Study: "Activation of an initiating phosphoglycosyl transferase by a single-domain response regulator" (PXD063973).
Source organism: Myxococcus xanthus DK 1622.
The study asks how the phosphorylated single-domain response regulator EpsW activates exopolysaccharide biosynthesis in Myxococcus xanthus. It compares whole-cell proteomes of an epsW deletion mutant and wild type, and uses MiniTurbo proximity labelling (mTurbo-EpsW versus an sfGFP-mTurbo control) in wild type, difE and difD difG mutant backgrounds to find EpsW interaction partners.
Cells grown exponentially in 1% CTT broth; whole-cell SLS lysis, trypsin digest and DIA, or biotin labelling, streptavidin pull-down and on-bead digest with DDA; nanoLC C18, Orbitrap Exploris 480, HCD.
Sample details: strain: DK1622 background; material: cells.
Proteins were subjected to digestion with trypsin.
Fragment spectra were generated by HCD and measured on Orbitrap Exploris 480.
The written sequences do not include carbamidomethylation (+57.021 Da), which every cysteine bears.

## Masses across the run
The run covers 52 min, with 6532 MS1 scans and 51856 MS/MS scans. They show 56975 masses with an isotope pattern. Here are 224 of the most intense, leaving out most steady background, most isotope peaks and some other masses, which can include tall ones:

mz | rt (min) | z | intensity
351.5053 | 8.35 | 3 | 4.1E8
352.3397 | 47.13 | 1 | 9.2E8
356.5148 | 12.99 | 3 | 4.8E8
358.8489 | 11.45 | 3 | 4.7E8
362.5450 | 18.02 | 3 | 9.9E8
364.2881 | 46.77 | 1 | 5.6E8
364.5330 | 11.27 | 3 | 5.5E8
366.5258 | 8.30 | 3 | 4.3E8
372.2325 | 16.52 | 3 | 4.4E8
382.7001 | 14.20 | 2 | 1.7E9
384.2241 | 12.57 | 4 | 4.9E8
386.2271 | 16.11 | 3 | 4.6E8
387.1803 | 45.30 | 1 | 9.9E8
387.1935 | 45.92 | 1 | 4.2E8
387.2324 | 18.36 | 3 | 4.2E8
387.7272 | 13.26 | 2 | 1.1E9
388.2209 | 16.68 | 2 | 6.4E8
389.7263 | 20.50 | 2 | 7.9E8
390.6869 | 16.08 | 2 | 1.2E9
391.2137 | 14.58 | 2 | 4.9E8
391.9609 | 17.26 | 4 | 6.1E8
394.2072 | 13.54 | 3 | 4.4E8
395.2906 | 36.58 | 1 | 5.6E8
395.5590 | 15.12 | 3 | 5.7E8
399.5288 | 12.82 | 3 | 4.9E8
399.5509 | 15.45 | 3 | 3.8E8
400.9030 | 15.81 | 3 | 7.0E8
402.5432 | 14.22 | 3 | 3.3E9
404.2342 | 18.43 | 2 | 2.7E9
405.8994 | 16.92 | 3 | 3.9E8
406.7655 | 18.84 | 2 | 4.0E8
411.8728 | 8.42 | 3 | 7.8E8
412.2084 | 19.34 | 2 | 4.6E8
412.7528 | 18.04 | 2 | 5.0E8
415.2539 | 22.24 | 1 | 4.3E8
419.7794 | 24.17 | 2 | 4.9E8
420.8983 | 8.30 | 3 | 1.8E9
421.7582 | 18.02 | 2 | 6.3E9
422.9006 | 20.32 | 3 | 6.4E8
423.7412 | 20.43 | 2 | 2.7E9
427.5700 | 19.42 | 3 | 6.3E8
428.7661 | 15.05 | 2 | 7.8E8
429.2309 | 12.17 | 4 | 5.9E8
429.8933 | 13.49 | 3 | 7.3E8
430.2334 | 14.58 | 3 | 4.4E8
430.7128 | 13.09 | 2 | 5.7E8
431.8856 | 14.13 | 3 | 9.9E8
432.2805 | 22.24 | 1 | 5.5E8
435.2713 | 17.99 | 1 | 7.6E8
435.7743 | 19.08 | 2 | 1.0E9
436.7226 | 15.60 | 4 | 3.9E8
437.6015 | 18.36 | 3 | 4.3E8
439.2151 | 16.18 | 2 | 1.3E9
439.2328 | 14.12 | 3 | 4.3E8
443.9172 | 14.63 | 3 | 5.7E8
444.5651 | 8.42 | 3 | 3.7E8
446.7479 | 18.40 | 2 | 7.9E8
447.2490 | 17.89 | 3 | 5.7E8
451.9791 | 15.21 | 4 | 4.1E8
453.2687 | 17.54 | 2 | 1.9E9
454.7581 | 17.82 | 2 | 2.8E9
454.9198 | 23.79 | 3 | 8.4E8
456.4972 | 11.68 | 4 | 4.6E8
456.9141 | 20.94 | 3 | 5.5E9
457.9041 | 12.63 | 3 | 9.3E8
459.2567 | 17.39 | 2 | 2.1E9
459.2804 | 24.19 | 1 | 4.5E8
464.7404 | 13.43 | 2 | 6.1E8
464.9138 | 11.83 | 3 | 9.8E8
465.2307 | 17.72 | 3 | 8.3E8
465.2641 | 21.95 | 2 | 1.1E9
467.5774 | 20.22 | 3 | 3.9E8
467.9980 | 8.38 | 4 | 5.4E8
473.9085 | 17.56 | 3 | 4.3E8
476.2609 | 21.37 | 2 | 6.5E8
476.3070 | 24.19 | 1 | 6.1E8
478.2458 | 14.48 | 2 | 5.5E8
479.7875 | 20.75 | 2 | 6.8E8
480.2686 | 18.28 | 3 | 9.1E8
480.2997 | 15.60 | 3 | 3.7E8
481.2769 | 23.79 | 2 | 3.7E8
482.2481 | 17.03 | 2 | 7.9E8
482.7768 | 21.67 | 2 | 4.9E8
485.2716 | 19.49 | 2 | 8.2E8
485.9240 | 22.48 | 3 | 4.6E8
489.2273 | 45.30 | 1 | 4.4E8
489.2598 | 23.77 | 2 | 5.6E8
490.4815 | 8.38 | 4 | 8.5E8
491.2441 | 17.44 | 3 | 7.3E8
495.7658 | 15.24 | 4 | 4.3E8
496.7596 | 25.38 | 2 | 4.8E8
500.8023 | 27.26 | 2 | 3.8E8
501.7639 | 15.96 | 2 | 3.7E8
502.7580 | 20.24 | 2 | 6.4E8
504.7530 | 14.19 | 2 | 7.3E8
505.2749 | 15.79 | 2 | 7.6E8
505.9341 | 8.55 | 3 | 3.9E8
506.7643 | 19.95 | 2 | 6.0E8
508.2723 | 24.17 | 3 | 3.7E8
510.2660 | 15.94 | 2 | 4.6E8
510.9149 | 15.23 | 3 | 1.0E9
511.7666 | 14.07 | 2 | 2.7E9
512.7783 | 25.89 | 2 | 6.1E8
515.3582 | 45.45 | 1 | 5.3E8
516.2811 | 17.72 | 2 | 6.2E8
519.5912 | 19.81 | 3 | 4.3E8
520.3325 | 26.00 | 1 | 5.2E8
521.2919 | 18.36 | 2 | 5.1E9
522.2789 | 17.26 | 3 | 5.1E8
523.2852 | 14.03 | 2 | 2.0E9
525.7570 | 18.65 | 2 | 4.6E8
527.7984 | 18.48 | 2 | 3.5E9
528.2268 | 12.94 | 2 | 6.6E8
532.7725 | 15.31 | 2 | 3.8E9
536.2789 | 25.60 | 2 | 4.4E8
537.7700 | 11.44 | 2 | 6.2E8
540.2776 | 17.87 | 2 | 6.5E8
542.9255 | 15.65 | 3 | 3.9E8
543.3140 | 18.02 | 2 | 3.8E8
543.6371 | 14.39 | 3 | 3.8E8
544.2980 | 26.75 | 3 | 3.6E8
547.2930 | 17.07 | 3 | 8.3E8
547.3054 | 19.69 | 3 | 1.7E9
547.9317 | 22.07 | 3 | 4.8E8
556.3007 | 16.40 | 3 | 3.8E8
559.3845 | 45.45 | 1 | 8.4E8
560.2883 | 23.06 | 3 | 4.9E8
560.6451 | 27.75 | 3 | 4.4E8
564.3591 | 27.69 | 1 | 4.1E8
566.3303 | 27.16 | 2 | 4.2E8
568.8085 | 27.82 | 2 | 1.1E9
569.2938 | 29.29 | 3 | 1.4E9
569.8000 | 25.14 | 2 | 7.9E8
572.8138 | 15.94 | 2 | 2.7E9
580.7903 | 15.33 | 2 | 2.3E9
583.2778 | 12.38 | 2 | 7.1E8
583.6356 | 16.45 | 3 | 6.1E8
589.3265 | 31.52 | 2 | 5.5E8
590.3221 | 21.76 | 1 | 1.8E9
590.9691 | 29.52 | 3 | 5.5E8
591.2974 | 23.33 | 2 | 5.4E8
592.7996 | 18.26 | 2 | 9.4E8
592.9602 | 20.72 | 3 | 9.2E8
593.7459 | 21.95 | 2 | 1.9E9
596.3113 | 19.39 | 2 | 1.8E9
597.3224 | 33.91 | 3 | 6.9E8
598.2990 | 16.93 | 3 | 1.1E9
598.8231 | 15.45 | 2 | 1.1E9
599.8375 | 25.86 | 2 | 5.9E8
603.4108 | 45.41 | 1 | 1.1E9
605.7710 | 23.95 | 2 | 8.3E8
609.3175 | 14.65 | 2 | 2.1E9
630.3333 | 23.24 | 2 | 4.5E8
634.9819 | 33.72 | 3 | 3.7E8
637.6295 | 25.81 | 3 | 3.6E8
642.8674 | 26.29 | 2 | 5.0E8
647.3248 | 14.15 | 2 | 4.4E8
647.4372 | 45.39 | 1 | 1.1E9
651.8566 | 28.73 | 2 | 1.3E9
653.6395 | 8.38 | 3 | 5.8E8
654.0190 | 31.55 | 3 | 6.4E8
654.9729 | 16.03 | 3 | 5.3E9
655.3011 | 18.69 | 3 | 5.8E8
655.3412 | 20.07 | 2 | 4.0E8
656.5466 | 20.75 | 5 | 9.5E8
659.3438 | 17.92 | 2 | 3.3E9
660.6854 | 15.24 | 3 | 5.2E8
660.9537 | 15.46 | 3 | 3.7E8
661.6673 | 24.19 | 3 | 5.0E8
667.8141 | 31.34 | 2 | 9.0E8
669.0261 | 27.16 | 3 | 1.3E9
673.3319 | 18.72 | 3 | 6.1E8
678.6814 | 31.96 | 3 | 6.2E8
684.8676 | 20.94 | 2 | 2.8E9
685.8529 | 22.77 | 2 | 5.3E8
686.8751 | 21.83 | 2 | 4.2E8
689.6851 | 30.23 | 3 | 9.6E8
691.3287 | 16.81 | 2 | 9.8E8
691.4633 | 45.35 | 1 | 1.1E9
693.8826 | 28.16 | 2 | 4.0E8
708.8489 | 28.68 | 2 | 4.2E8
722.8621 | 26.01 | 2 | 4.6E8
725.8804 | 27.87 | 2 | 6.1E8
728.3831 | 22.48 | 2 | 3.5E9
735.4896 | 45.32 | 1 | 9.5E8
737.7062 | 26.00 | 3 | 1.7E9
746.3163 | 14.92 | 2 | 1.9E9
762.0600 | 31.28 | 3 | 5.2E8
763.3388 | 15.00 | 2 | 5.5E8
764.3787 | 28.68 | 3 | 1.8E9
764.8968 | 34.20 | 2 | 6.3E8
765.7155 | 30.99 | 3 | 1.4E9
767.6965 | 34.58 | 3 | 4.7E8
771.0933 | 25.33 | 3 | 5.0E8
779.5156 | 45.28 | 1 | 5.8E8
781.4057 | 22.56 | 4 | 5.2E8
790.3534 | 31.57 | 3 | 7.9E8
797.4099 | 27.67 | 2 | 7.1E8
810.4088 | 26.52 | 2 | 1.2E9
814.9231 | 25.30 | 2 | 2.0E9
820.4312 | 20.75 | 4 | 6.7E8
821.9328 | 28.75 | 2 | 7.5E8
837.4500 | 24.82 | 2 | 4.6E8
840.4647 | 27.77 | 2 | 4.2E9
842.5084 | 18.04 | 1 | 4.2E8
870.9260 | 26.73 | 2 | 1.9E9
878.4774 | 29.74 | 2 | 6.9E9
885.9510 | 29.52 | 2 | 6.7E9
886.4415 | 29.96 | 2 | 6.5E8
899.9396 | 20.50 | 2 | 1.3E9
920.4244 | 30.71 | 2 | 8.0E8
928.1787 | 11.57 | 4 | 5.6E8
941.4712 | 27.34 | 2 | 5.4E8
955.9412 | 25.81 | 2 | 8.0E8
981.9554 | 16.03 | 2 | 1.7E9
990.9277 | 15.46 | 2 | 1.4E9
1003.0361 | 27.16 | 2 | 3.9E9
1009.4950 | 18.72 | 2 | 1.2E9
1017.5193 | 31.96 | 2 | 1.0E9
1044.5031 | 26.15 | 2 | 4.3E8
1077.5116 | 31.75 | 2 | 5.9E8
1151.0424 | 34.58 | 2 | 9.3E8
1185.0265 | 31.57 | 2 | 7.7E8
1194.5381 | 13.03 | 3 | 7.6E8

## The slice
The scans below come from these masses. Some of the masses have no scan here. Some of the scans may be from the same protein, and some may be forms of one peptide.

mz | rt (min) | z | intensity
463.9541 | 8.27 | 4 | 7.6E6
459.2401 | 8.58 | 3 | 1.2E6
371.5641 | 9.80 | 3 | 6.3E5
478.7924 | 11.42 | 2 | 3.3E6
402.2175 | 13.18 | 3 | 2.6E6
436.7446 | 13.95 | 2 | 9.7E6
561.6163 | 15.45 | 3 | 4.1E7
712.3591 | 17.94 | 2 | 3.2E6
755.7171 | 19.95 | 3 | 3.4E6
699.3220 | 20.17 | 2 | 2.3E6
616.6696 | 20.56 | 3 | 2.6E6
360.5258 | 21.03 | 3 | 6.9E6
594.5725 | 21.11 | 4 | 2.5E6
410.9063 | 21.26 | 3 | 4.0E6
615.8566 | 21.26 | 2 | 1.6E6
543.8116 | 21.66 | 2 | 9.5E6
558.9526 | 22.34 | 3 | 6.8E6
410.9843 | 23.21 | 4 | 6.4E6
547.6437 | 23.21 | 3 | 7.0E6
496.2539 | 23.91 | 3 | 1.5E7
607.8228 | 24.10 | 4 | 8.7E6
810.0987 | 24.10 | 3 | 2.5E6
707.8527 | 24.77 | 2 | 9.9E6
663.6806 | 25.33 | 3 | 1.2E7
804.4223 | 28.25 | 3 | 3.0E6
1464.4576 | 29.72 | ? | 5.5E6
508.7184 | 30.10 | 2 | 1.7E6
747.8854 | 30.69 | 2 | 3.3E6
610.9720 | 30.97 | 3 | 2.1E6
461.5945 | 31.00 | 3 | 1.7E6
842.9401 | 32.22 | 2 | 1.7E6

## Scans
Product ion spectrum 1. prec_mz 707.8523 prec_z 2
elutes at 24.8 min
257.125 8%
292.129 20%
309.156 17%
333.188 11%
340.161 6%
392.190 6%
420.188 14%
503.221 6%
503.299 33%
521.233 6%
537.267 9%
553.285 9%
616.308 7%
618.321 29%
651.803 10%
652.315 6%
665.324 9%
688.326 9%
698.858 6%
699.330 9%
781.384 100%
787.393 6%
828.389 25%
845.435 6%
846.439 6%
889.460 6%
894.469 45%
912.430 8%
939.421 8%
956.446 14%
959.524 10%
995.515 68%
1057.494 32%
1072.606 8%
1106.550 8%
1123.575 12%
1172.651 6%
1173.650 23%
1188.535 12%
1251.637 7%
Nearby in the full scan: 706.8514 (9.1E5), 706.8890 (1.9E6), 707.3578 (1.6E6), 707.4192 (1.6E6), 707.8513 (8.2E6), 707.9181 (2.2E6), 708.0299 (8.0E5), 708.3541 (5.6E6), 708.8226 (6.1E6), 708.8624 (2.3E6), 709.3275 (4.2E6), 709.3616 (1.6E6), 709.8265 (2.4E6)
Shortlist:
  YGAQTIYDGLTGR (near certain)
Ions assigned: int GAQ = 257.13, b3 = 292.13, y3 = 333.19, a4 = 392.19, b4 = 420.19, b5-H2O = 503.22, y5 = 503.30, b5 = 521.23, y10-H2O++ = 553.29, b6-H2O = 616.31, y6 = 618.32, y7 = 781.38, y8 = 894.47, y9 = 995.52, y10-NH3 = 1106.55, y10 = 1123.58, y12 = 1251.64
Likely also present: DLMTQYQGDFAK, 2+, precursor 708.83. Ions: y5 = 537.27, y6 = 665.32, y7 = 828.39, y8 = 956.45, y9 = 1057.49, y10 = 1188.54

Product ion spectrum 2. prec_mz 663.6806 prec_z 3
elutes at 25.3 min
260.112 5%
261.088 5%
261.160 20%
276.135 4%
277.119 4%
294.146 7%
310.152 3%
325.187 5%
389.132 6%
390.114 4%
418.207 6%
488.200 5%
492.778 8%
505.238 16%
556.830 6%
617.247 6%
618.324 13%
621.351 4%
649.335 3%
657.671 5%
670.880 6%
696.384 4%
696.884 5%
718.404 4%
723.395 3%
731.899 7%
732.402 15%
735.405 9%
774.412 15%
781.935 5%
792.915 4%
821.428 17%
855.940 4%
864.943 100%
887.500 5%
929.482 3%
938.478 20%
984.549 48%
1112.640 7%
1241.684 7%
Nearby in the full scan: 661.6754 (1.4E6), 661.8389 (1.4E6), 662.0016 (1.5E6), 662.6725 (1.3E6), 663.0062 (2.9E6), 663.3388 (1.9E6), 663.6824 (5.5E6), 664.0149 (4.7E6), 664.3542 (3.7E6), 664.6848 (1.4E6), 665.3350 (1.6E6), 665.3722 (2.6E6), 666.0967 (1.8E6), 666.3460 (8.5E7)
Shortlist:
  LFSGDEVEKPIGVLSGGER (near certain)
Ions assigned: b2 = 261.16, int SGDE = 389.13, y4 = 418.21, y10++ = 492.78, y5 = 505.24, y11++ = 556.83, y6 = 618.32, y12++ = 621.35, p-H2O+++ = 657.67, y13++ = 670.88, y14++ = 735.41, y8 = 774.41, y15++ = 792.92, y16++ = 821.43, y17-H2O++ = 855.94, y17++ = 864.94, y9 = 887.50, y18-H2O++ = 929.48, y18++ = 938.48, y10 = 984.55, y11 = 1112.64, y12 = 1241.68

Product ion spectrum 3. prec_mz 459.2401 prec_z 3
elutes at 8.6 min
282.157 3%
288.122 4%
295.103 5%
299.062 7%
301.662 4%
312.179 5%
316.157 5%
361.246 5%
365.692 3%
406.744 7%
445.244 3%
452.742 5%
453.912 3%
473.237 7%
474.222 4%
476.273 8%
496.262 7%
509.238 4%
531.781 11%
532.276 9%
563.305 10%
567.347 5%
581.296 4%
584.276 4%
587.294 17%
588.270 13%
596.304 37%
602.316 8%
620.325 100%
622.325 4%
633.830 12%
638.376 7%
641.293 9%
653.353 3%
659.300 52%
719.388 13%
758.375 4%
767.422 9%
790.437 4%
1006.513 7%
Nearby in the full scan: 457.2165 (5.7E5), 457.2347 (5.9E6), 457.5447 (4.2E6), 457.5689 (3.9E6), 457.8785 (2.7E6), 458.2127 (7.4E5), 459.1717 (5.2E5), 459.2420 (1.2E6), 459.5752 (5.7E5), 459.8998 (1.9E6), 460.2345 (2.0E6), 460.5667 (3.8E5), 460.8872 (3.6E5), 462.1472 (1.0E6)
Shortlist:
  ALEASHEAGVVHR (near certain)
Ions assigned: int EAS = 288.12, y2 = 312.18, y8++ = 452.74, y9++ = 496.26, y10++ = 531.78, y5 = 567.35, y11-H2O++ = 587.29, y11++ = 596.30, y6 = 638.38, y7 = 767.42

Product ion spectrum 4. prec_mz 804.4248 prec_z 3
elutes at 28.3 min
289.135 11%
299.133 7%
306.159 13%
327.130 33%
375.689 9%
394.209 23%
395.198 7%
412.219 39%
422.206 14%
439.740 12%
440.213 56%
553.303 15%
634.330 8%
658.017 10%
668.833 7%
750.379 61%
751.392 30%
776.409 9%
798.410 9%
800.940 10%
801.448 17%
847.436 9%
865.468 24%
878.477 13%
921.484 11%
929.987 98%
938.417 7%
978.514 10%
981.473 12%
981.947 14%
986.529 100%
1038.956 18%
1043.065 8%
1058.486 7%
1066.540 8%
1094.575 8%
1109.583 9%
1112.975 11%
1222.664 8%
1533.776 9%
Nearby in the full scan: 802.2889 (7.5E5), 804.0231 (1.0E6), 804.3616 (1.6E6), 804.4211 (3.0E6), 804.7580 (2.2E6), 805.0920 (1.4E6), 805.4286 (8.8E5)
Shortlist:
  (pyro)-QNTIIEEVRPLAADKPESYVR (very likely)
Ions assigned: a3 = 299.13, b3 = 327.13, y6++ = 375.69, a4 = 412.22, b4-H2O = 422.21, y7++ = 439.74, b4 = 440.21, b5 = 553.30, y6 = 750.38, p-H2O+++ = 798.41, y14++ = 800.94, y14++ iso1 = 801.45, y15++ = 865.47, y7 = 878.48, y16-NH3++ = 921.48, y16++ = 929.99, y17++ = 986.53, y18++ = 1043.07, b9 = 1066.54, b14 = 1533.78

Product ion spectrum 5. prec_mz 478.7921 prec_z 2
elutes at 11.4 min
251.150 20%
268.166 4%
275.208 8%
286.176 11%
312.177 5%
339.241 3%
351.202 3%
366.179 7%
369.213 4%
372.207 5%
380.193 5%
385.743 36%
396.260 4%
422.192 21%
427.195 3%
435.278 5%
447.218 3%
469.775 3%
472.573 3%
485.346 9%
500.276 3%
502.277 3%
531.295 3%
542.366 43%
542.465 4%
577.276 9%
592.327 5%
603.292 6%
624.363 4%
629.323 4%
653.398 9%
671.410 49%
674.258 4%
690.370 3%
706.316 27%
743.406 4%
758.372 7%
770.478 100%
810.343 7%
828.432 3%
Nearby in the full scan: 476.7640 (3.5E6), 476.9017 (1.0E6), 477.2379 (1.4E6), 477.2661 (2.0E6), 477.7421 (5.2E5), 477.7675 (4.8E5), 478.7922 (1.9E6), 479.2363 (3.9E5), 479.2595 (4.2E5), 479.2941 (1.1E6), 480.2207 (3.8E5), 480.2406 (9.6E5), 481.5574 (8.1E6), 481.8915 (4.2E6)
Shortlist:
  SVVEGPLKK (near certain)
Ions assigned: b3-H2O = 268.17, y2 = 275.21, b3 = 286.18, int PLK = 339.24, y7++ = 385.74, int GPLK = 396.26, y8++ = 435.28, y4 = 485.35, y5 = 542.37, y6-H2O = 653.40, y6 = 671.41, y7 = 770.48

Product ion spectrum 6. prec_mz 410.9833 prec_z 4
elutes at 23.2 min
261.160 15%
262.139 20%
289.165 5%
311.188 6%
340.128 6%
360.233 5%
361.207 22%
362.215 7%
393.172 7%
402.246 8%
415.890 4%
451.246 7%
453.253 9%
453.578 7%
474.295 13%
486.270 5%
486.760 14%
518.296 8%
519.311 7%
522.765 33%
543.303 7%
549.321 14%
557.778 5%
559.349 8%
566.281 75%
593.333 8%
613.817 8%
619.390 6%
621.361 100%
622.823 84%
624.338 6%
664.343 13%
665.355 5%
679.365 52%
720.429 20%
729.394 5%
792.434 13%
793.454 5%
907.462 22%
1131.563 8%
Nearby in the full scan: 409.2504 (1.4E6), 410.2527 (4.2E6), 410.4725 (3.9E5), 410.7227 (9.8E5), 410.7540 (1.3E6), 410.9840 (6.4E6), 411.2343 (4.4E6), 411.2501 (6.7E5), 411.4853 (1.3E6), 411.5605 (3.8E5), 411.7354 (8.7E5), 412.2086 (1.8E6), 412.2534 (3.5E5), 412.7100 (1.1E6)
Shortlist:
  ALVLISHDKDFLNR (near certain)
Ions assigned: int FL = 261.16, y2 = 289.17, int SHD = 340.13, y3 = 402.25, y12+++ = 486.27, y8++ = 522.77, y4 = 549.32, y9++ = 566.28, y10-H2O++ = 613.82, y10++ = 622.82, y5 = 664.34, y11++ = 679.37, y6 = 792.43, y7 = 907.46, y9 = 1131.56

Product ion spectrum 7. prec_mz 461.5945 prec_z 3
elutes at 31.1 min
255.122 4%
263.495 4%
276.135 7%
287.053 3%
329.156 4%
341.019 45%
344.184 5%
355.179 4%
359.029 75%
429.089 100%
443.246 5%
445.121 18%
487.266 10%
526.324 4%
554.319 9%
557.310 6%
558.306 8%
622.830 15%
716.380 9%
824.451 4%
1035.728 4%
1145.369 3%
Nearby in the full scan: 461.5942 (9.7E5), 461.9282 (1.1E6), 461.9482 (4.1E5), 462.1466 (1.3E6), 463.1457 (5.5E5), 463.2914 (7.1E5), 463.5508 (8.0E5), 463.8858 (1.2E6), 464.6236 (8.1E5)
Shortlist: no confident match

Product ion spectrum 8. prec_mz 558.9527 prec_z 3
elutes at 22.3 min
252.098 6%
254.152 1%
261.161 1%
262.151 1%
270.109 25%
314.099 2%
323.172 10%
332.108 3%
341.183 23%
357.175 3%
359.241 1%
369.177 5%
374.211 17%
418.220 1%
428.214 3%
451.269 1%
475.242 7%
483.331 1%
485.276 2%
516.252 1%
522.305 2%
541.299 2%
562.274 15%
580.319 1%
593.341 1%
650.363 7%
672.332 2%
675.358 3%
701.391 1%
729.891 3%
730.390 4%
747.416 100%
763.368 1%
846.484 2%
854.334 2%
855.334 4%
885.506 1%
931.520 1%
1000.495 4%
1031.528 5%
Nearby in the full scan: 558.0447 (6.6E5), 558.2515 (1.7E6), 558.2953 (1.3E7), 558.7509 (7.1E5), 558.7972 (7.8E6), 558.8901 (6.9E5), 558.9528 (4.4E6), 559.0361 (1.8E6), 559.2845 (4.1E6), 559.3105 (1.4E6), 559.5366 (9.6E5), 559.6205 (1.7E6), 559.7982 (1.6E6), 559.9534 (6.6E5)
Shortlist:
  DTDLAKPTSALSGGWR (near certain)
Ions assigned: b3-H2O = 314.10, b3 = 332.11, y3 = 418.22, y4 = 475.24, y5 = 562.27, y11++ = 580.32, y6 = 675.36, y14++ = 729.89, y14++ iso1 = 730.39, b10 = 1000.50, y10 = 1031.53
Likely also present: DGPVPGAAYLR, 2+, precursor 558.30. Ions: b3 = 270.11, b4 = 369.18, y3 = 451.27, y4 = 522.31, y5 = 593.34, y6 = 650.36, y7 = 747.42, y8 = 846.48

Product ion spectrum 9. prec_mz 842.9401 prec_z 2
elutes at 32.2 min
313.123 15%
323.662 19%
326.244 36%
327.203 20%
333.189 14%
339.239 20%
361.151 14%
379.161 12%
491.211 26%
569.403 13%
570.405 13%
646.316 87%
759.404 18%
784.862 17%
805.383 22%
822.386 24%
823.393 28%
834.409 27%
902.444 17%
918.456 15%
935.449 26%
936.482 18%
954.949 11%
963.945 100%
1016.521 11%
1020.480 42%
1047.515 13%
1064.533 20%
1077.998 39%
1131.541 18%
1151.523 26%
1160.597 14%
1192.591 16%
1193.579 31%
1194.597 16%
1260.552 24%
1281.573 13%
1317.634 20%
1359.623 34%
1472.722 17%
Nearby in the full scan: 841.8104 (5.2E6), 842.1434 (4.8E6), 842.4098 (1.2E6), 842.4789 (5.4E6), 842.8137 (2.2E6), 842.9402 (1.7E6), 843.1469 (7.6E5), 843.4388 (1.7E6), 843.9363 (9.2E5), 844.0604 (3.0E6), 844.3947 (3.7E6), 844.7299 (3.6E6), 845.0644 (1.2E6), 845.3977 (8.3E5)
Shortlist:
  VLIVEDNPHIIEMY (likely)
Ions assigned: y2 = 313.12, b3 = 326.24, y6 = 805.38, p-NH3++ = 834.41, y7 = 902.44, y10 = 1260.55, y11 = 1359.62, y12 = 1472.72

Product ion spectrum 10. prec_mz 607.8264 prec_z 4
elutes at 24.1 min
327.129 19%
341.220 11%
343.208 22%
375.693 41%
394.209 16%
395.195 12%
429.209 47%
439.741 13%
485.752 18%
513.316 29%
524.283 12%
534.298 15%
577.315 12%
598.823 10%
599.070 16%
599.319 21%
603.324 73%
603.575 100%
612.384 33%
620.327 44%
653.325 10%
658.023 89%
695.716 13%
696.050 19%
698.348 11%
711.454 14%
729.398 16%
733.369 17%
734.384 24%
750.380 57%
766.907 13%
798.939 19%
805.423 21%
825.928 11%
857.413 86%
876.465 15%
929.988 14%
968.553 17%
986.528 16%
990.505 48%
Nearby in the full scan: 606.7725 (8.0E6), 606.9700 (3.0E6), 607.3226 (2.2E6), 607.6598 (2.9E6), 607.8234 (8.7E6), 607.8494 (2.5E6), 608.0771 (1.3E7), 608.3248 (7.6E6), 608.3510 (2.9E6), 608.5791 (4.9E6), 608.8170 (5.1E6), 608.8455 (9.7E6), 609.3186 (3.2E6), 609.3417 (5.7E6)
Relative to scan 4, this peptide measures about 17.02 Da heavier. Shared peaks include that scan's y6, y6++, y7++, y16++ and y17++.
Shortlist:
  QNTIIEEVRPLAADKPESYVR (near certain)
Ions assigned: b3-NH3 = 327.13, y6++ = 375.69, y7++ = 439.74, y4 = 524.28, y14+++ = 534.30, y15+++ = 577.32, p-H2O++++ = 603.32, p-NH3++++ = 603.58, y16+++ = 620.33, y5 = 653.33, y17+++ = 658.02, y18+++ = 695.72, y18+++ iso1 = 696.05, y19+++ = 729.40, y6 = 750.38, b14-H2O++ = 766.91, y16++ = 929.99, y17++ = 986.53
Likely also present: FVEQVVGIPAR, 2+, precursor 607.85. Ions: y3 = 343.21, y5 = 513.32, y6 = 612.38, y7 = 711.45, y9 = 968.55

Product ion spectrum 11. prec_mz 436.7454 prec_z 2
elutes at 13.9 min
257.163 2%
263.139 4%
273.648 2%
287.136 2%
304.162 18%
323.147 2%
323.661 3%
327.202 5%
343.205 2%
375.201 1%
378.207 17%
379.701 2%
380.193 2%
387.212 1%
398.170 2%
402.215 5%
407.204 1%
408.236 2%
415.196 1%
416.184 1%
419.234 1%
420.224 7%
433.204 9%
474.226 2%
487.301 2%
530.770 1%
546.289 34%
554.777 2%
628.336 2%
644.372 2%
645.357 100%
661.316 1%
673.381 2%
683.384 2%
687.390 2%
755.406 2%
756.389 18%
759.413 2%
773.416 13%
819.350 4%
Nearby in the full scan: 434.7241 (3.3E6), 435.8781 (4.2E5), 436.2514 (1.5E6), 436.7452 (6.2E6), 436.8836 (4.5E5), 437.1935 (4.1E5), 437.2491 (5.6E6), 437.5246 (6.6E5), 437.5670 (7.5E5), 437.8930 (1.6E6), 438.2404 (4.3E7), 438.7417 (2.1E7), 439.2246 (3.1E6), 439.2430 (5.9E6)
Shortlist:
  VQVLEER (near certain)
Ions assigned: y4++ = 273.65, y2-NH3 = 287.14, y2 = 304.16, b3 = 327.20, y6-H2O++ = 378.21, y6++ = 387.21, y3-H2O = 415.20, y3 = 433.20, y4 = 546.29, y5-NH3 = 628.34, y5 = 645.36, y6-H2O = 755.41, y6-NH3 = 756.39, y6 = 773.42

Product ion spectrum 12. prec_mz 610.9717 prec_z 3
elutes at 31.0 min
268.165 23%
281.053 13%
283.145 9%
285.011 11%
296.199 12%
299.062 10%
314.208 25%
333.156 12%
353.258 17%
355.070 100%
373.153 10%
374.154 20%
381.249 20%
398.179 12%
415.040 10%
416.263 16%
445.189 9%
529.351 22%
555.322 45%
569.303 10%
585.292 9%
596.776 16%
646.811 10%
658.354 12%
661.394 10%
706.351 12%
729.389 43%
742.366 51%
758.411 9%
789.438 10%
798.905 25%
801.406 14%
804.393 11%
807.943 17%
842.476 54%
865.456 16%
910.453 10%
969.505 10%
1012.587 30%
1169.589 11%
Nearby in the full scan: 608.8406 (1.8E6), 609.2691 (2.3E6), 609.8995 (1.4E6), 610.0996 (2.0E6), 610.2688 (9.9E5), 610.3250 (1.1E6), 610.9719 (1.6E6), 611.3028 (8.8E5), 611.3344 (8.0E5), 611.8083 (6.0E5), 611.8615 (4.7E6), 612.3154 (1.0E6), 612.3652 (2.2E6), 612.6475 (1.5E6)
Shortlist:
  SFIN(deam)GLASHVWEVADGK (toss-up)
Ions assigned: y14++ = 742.37, y15++ = 798.91, y7 = 804.39, b9-H2O = 910.45

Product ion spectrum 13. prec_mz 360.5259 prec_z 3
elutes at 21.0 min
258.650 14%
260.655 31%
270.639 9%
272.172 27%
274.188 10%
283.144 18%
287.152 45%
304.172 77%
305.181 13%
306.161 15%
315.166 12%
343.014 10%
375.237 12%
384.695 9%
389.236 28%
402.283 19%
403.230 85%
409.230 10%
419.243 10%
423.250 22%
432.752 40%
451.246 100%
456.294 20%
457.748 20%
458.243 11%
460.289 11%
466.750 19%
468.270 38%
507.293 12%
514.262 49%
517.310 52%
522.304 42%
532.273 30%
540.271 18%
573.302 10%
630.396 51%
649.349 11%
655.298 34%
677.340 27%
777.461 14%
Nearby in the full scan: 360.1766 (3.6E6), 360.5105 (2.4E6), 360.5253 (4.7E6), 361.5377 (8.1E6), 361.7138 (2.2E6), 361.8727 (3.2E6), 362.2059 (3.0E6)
Shortlist:
  FRFPEVER (near certain)
Ions assigned: b2-NH3 = 287.15, y5-H2O++ = 306.16, y5++ = 315.17, y3 = 403.23, a3 = 423.25, b3 = 451.25, y7-H2O++ = 457.75, y7++ = 466.75, y4-H2O = 514.26, y4 = 532.27, a5 = 649.35, b5 = 677.34

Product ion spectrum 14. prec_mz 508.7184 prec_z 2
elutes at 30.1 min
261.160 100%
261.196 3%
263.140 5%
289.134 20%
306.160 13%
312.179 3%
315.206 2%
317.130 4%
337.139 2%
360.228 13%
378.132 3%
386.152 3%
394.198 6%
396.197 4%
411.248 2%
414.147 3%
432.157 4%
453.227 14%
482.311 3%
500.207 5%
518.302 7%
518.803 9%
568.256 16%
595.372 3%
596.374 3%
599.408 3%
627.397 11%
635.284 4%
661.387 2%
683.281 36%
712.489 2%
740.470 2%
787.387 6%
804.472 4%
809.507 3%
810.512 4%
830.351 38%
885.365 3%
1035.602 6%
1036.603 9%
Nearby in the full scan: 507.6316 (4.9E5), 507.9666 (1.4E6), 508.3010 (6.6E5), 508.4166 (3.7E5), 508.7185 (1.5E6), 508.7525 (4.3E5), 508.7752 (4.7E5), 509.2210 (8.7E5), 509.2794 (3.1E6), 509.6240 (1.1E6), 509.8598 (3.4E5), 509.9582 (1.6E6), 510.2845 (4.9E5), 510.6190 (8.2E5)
Shortlist:
  WFDDFMR (near certain)
Ions assigned: y2-NH3 = 289.13, y2 = 306.16, int FDD = 378.13, y3 = 453.23, p-NH3++ = 500.21, y4 = 568.26, y5 = 683.28, y6 = 830.35

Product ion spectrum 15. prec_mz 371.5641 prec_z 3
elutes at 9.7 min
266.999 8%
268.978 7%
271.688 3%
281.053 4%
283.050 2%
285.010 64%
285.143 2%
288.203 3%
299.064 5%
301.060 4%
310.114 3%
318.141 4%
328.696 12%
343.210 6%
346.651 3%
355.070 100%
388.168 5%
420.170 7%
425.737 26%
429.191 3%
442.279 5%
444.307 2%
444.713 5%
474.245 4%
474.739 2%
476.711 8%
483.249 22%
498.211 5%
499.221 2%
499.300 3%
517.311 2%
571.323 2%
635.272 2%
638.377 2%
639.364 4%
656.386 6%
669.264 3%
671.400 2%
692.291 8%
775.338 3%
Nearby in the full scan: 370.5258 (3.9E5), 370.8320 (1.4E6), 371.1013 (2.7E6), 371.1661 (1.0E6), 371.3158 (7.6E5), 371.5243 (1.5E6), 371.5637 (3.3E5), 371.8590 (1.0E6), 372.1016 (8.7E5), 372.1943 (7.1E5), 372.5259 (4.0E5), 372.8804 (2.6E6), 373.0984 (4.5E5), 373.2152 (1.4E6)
Shortlist:
  RSVVEGPLKK (very likely)
Ions assigned: y5++ = 271.69, b3 = 343.21, b4 = 442.28, b5 = 571.32

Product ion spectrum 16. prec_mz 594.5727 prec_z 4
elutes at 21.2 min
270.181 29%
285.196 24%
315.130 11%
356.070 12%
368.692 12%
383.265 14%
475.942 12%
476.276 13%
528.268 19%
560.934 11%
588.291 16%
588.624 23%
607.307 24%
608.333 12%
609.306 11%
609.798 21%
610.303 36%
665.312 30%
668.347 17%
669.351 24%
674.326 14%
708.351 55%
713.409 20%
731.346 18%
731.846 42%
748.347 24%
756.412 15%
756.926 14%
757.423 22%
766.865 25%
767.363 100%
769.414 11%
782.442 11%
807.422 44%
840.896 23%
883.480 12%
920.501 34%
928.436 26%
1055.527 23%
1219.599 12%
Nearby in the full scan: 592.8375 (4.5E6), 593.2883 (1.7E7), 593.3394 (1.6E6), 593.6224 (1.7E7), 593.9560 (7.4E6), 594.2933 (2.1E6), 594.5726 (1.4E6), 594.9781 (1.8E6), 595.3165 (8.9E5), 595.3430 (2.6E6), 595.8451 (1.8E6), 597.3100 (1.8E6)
Shortlist:
  AAQEHQVVSPLAQAGLTKEEIR (toss-up)
Ions assigned: y13+++ = 475.94, y13+++ iso1 = 476.28, y13++ = 713.41, y14++ = 756.93, y6-H2O = 757.42
Likely also present: GLVLVTGTTGSGK, 2+, precursor 595.34. Ions: b3 = 270.18, b4 = 383.27, y7 = 607.31, y8 = 708.35, y9 = 807.42

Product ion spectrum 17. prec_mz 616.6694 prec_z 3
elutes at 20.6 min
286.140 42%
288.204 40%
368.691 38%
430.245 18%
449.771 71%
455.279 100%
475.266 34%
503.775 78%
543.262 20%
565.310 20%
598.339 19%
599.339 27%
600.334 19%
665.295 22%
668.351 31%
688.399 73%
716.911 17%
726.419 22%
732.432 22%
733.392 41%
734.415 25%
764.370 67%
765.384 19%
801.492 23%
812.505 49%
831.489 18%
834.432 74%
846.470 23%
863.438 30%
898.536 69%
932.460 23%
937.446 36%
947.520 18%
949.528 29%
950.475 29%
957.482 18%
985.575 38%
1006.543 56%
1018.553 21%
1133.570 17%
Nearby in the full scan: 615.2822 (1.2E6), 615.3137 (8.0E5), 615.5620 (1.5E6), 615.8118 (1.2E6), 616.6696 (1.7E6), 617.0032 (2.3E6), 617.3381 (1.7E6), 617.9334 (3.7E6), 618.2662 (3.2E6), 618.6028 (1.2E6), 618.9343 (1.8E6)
Shortlist:
  AAQEHQVVSPLAQAGLTK (very likely)
Ions assigned: y9++ = 449.77, y6-NH3 = 600.33, b6 = 665.30, y7 = 688.40, b7 = 764.37, y8 = 801.49, b8 = 863.44, y9 = 898.54, b9-H2O = 932.46, b9 = 950.48, y10 = 985.58

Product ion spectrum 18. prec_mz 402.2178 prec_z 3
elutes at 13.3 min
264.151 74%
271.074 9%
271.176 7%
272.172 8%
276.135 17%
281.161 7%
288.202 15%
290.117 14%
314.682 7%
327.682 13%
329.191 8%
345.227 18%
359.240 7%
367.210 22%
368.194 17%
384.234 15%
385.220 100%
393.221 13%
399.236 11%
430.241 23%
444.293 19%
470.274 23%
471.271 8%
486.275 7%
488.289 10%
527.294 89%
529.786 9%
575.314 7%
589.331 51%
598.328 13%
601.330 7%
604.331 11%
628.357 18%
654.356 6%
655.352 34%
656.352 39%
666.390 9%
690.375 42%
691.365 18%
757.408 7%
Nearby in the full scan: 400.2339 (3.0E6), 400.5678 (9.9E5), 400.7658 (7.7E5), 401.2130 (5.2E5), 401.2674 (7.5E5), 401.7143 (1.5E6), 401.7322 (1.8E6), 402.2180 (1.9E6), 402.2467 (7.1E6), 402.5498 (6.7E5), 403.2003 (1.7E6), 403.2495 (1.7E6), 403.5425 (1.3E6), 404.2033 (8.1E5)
Shortlist:
  RAELQGFIDR (toss-up)
Ions assigned: a3 = 329.19, y6++ = 368.19, y3-H2O = 385.22, b4 = 470.27, b5 = 598.33, b6 = 655.35

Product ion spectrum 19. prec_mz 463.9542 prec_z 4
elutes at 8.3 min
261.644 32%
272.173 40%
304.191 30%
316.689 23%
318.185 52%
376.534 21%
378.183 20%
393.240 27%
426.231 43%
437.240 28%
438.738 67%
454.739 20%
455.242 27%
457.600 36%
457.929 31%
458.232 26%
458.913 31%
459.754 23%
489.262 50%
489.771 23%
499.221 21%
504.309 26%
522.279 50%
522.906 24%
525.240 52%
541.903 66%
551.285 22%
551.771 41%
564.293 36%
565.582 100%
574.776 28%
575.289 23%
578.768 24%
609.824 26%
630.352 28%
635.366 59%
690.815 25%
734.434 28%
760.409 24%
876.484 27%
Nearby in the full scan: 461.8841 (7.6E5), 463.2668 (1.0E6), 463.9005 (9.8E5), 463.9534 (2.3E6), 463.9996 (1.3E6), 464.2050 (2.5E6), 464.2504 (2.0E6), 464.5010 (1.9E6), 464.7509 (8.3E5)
Shortlist:
  SAAGADSHASHAEHEGYR (toss-up)
Ions assigned: y3-NH3 = 378.18, y13+++ = 499.22, y14+++ = 522.91, y15+++ = 541.90, y16+++ = 565.58, y10++ = 578.77, y12++ = 690.82

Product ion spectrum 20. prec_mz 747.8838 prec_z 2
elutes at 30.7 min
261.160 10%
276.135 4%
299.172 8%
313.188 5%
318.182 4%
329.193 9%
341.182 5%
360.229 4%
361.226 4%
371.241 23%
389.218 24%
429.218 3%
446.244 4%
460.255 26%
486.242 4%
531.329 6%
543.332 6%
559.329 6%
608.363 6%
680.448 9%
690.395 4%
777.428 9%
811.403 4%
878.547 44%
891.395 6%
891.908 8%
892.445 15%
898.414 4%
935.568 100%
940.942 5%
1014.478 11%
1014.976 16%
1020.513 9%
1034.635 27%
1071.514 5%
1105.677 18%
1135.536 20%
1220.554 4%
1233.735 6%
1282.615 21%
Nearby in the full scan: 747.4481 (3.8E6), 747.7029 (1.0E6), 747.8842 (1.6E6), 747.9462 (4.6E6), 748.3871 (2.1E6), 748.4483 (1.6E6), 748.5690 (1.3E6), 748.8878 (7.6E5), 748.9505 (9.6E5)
Shortlist:
  VLFDQDSFTLGPR (near certain)
Ions assigned: y3 = 329.19, b3 = 360.23, y7++ = 389.22, y5 = 543.33, y6 = 690.40, y7 = 777.43, y8 = 892.45, y9 = 1020.51, y10 = 1135.54, y11 = 1282.62
Likely also present: FLQAVGPTPLVPVR, 2+, precursor 747.45. Ions: b2 = 261.16, y3 = 371.24, b4 = 460.26, b5 = 559.33, y6 = 680.45, y8 = 878.55, y9 = 935.57, y10 = 1034.64, y11 = 1105.68, y12 = 1233.74

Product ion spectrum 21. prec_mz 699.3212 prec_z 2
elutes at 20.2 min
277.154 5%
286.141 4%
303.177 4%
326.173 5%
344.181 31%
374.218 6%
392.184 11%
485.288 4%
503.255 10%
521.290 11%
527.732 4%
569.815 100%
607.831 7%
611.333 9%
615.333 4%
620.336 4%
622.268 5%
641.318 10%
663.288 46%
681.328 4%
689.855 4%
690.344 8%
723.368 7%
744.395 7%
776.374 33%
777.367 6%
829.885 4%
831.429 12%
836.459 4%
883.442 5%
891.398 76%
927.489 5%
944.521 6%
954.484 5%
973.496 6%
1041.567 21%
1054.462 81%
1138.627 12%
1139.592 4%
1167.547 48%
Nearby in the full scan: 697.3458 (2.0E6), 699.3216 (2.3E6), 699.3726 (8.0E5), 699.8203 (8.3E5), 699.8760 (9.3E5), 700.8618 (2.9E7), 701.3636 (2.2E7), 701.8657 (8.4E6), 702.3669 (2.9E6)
Shortlist:
  TELYDICEAQR (near certain)
Ions assigned: int LY = 277.15, y2 = 303.18, b3-H2O = 326.17, b3 = 344.18, y3 = 374.22, int LYD = 392.18, y4 = 503.26, y8++ = 527.73, b5 = 622.27, y5 = 663.29, y6 = 776.37, y7 = 891.40, y8 = 1054.46, y9 = 1167.55

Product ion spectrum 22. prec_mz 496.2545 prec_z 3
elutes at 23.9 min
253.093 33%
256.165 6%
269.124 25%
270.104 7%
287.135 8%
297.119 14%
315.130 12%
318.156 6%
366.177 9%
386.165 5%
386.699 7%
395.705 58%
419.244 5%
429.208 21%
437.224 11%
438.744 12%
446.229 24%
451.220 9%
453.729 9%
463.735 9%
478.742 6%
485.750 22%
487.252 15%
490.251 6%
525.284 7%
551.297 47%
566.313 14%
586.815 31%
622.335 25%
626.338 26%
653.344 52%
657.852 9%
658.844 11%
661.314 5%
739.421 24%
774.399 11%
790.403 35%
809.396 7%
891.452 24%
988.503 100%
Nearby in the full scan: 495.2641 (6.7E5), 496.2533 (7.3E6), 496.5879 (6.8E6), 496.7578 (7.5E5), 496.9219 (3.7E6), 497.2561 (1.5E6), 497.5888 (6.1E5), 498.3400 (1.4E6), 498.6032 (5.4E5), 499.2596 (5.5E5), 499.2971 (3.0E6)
Shortlist: no confident match

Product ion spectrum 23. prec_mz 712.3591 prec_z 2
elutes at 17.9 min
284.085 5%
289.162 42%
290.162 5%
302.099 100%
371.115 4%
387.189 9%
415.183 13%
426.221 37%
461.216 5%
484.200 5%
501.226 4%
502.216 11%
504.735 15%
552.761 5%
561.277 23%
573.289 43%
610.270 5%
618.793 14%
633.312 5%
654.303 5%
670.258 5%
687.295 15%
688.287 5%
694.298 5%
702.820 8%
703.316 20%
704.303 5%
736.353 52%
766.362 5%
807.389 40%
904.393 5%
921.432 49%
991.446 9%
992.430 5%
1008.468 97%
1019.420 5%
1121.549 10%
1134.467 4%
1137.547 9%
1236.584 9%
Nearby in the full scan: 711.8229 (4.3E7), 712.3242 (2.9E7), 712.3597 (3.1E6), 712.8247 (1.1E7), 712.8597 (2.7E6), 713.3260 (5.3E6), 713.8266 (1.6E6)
Shortlist:
  ASKEELEDLYAR (very likely)
Ions assigned: y10++ = 633.31, y6 = 766.36, y9 = 1137.55
Likely also present: DADLSNAYFHGGR, 2+, precursor 711.82. Ions: y3 = 289.16, b3 = 302.10, b4 = 415.18, y4 = 426.22, b5 = 502.22, y5 = 573.29, b7 = 687.30, y6 = 736.35, y7 = 807.39, y8 = 921.43, y9 = 1008.47, y10 = 1121.55

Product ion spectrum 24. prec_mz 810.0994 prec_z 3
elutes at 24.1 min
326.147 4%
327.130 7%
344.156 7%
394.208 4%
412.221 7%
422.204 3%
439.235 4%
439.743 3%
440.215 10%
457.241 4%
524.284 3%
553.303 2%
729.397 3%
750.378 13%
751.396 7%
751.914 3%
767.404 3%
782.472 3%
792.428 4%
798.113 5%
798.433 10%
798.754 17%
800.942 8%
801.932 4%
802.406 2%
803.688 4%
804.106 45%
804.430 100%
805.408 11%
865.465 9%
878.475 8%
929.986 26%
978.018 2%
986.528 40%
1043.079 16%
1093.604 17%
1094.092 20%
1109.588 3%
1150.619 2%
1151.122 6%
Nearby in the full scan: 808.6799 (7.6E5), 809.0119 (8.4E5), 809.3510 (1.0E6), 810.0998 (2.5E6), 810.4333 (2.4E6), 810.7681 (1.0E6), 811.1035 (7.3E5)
Same neutral mass as scan 10, at another charge and at about the same time. Shared peaks include that scan's y4, y6, y7++, y16++, y17++ and y19+++.
Shortlist:
  QNTIIEEVRPLAADKPESYVR (near certain)
Ions assigned: b3-H2O = 326.15, b3-NH3 = 327.13, b3 = 344.16, int ADKP = 412.22, b4-H2O = 439.24, y7++ = 439.74, b4-NH3 = 440.22, b4 = 457.24, y4 = 524.28, b5-NH3 = 553.30, y19+++ = 729.40, y6 = 750.38, b14-NH3++ = 767.40, y14-NH3++ = 792.43, y14++ = 800.94, p-NH3+++ = 804.43, y15++ = 865.47, y7 = 878.48, y16++ = 929.99, y17-NH3++ = 978.02, y17++ = 986.53, y18++ = 1043.08, y19++ = 1093.60, y20++ = 1150.62, y20++ iso1 = 1151.12

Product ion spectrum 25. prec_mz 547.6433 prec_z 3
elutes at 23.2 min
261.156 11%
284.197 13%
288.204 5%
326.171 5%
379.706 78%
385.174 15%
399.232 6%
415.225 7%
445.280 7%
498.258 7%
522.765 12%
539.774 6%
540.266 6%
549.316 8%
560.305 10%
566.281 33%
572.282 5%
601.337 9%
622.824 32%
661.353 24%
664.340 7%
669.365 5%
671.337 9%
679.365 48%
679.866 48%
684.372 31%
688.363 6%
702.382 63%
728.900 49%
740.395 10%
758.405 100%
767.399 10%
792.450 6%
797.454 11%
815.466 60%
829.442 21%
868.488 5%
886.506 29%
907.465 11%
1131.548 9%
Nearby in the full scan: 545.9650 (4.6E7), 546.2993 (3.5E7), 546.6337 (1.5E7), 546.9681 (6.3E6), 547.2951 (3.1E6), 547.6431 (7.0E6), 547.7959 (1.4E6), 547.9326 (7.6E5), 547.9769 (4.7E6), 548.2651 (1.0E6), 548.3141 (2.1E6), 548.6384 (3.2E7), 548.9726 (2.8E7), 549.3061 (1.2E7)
Same neutral mass as scan 6, in a different charge state and at about the same time. Recurring here: scan 6's y4, y5, y7, y8++, y9, y9++, y10++ and y11++.
Shortlist:
  ALVLISHDKDFLNR (near certain)
Ions assigned: b3 = 284.20, y8++ = 522.77, y4 = 549.32, y9++ = 566.28, y10++ = 622.82, y5 = 664.34, y11++ = 679.37, y11++ iso1 = 679.87, y12++ = 728.90, y7 = 907.47, y9 = 1131.55
Likely also present: KPVEFTIAPTDAINK, 3+, precursor 548.64. Ions: y2 = 261.16, y4 = 445.28, y5 = 560.31, b5 = 601.34, y6 = 661.35, b6 = 702.38, y7 = 758.41, b7 = 815.47, y8 = 829.44, b8 = 886.51

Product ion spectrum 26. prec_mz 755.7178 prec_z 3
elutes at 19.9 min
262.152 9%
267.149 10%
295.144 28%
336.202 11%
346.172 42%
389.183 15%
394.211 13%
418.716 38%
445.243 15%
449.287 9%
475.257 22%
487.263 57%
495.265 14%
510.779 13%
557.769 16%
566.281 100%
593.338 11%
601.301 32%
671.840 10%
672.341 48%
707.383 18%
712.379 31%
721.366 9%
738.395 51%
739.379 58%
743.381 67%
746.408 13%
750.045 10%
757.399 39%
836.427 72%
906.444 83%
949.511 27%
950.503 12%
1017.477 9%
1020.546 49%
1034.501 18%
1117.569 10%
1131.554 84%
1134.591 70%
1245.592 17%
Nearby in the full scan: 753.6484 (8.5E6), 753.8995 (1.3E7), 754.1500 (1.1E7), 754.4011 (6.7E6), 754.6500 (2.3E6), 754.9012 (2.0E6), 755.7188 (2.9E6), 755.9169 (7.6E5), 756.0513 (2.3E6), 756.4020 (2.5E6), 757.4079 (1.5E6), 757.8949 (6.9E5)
Shortlist:
  HVVLGSNELANPQYAANPTNR (near certain)
Ions assigned: b3 = 336.20, int PQY = 389.18, b8++ = 418.72, b4 = 449.29, b9++ = 475.26, y4 = 487.26, b10++ = 510.78, y10-NH3++ = 557.77, y10++ = 566.28, b6 = 593.34, y5 = 601.30, b13-NH3++ = 671.84, y6 = 672.34, b7 = 707.38, y7 = 743.38, p-NH3+++ = 750.05, b8 = 836.43, y8 = 906.44, b9 = 949.51, y9-NH3 = 1017.48, b10 = 1020.55, y9 = 1034.50, b11-NH3 = 1117.57, y10 = 1131.55, b11 = 1134.59, y11 = 1245.59

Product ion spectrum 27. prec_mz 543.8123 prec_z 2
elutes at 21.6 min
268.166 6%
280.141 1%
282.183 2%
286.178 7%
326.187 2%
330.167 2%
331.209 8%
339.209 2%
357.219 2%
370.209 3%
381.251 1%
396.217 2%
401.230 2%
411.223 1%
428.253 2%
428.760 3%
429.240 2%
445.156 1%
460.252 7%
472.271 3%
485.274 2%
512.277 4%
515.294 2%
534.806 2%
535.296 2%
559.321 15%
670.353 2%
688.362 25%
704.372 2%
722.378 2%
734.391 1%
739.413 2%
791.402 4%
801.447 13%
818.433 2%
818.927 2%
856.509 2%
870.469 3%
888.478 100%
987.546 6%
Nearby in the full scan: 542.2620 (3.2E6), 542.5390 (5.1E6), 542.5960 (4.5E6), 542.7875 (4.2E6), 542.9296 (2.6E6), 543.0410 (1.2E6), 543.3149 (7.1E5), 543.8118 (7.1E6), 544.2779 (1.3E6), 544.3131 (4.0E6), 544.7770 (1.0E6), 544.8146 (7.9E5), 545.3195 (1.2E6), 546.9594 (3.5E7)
Shortlist:
  VVSLEVEGVR (near certain)
Ions assigned: b3-H2O = 268.17, b3 = 286.18, int SLE = 330.17, y3 = 331.21, b4-H2O = 381.25, y7++ = 401.23, y4 = 460.25, y9-H2O++ = 485.27, p-H2O++ = 534.81, p-NH3++ = 535.30, y5 = 559.32, y6-H2O = 670.35, y6 = 688.36, y7 = 801.45, y8-H2O = 870.47, y8 = 888.48, y9 = 987.55

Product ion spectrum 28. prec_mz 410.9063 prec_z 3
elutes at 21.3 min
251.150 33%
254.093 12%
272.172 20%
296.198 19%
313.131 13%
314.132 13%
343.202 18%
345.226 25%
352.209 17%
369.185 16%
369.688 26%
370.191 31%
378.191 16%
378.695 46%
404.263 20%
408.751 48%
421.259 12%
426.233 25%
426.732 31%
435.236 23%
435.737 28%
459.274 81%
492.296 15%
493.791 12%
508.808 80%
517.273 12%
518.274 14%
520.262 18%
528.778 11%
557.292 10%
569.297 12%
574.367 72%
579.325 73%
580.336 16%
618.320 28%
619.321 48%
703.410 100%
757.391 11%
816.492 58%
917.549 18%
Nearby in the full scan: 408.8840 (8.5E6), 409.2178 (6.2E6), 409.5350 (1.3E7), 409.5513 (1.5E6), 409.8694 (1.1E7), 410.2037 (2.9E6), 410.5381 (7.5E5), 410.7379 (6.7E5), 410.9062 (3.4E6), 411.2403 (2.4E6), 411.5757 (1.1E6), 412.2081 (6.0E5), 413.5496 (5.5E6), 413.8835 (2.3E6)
Shortlist:
  DVVTLEGITKR (near certain)
Ions assigned: y6-H2O++ = 343.20, y6++ = 352.21, y3 = 404.26, y7++ = 408.75, y8++ = 459.27, y9++ = 508.81, y5 = 574.37, y6 = 703.41, y7 = 816.49, y8 = 917.55

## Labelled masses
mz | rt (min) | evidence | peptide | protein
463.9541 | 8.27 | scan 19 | SAAGADSHASHAEHEGYR (only a guess) | Response regulator (Q1DDC6), if the peptide is right
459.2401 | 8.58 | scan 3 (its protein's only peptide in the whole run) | ALEASHEAGVVHR | Serine/threonine protein kinase (Q1DB32) (rests on one peptide)
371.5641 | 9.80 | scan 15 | RSVVEGPLKK | Probable ATP-binding protein YbiT (Q1D735)
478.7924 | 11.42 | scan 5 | SVVEGPLKK | Probable ATP-binding protein YbiT (Q1D735)
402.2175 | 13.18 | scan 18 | RAELQGFIDR (only a guess) | Probable ATP-binding protein YbiT (Q1D735), if the peptide is right
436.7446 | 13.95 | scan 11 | VQVLEER | Probable ATP-binding protein YbiT (Q1D735)
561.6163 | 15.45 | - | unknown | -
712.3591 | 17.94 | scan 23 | ASKEELEDLYAR | Probable ATP-binding protein YbiT (Q1D735)
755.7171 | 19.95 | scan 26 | HVVLGSNELANPQYAANPTNR | Asparagine synthetase domain-containing protein (Q1D532)
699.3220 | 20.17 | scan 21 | TELYDICEAQR | Asparagine synthetase domain-containing protein (Q1D532)
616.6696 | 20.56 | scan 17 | AAQEHQVVSPLAQAGLTK | Asparagine synthetase domain-containing protein (Q1D532)
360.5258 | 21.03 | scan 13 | FRFPEVER | Probable ATP-binding protein YbiT (Q1D735)
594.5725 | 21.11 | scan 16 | AAQEHQVVSPLAQAGLTKEEIR (uncertain) | Asparagine synthetase domain-containing protein (Q1D532), if the peptide is right
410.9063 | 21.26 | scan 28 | DVVTLEGITKR | Probable ATP-binding protein YbiT (Q1D735)
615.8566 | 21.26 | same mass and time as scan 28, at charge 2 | DVVTLEGITKR | Probable ATP-binding protein YbiT (Q1D735)
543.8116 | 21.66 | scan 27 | VVSLEVEGVR | Probable ATP-binding protein YbiT (Q1D735)
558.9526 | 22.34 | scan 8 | DTDLAKPTSALSGGWR | Probable ATP-binding protein YbiT (Q1D735)
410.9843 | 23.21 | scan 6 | ALVLISHDKDFLNR | Probable ATP-binding protein YbiT (Q1D735)
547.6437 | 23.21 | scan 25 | ALVLISHDKDFLNR | Probable ATP-binding protein YbiT (Q1D735)
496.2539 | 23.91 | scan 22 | unknown | -
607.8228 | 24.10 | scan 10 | QNTIIEEVRPLAADKPESYVR | Probable ATP-binding protein YbiT (Q1D735)
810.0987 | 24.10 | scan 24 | QNTIIEEVRPLAADKPESYVR | Probable ATP-binding protein YbiT (Q1D735)
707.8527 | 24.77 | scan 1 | YGAQTIYDGLTGR | Probable ATP-binding protein YbiT (Q1D735)
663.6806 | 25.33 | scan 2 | LFSGDEVEKPIGVLSGGER | Probable ATP-binding protein YbiT (Q1D735)
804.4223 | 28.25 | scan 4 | (pyro)-QNTIIEEVRPLAADKPESYVR | Probable ATP-binding protein YbiT (Q1D735)
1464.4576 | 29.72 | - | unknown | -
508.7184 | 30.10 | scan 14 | WFDDFMR | Probable ATP-binding protein YbiT (Q1D735)
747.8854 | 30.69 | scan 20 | VLFDQDSFTLGPR | Probable ATP-binding protein YbiT (Q1D735)
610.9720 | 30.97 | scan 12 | SFIN(deam)GLASHVWEVADGK (uncertain) | Probable ATP-binding protein YbiT (Q1D735), if the peptide is right
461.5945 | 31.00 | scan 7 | unknown | -
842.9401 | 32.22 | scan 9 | VLIVEDNPHIIEMY (uncertain) | Response regulator (Q1DDC6), if the peptide is right

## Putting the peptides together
- Scans 1, 2, 4, 5, 6, 8, 10, 11, 13, 14, 15, 20, 23, 24, 25, 27 and 28: 14 peptides of Probable ATP-binding protein YbiT (MXAN_3339, Q1D735). These scans cover residues 17-29, 154-169, 201-207, 212-225, 230-239, 303-309, 314-321, 325-348, 405-425, 432-450, 577-586 and 630-641 of its 657 residues. Scans 12 and 18 may belong here too.
- Scans 17, 21 and 26: 3 peptides of Asparagine synthetase domain-containing protein (MXAN_4063, Q1D532). These scans cover residues 85-105, 111-121 and 147-164 of its 298 residues. Scan 16 may belong here too.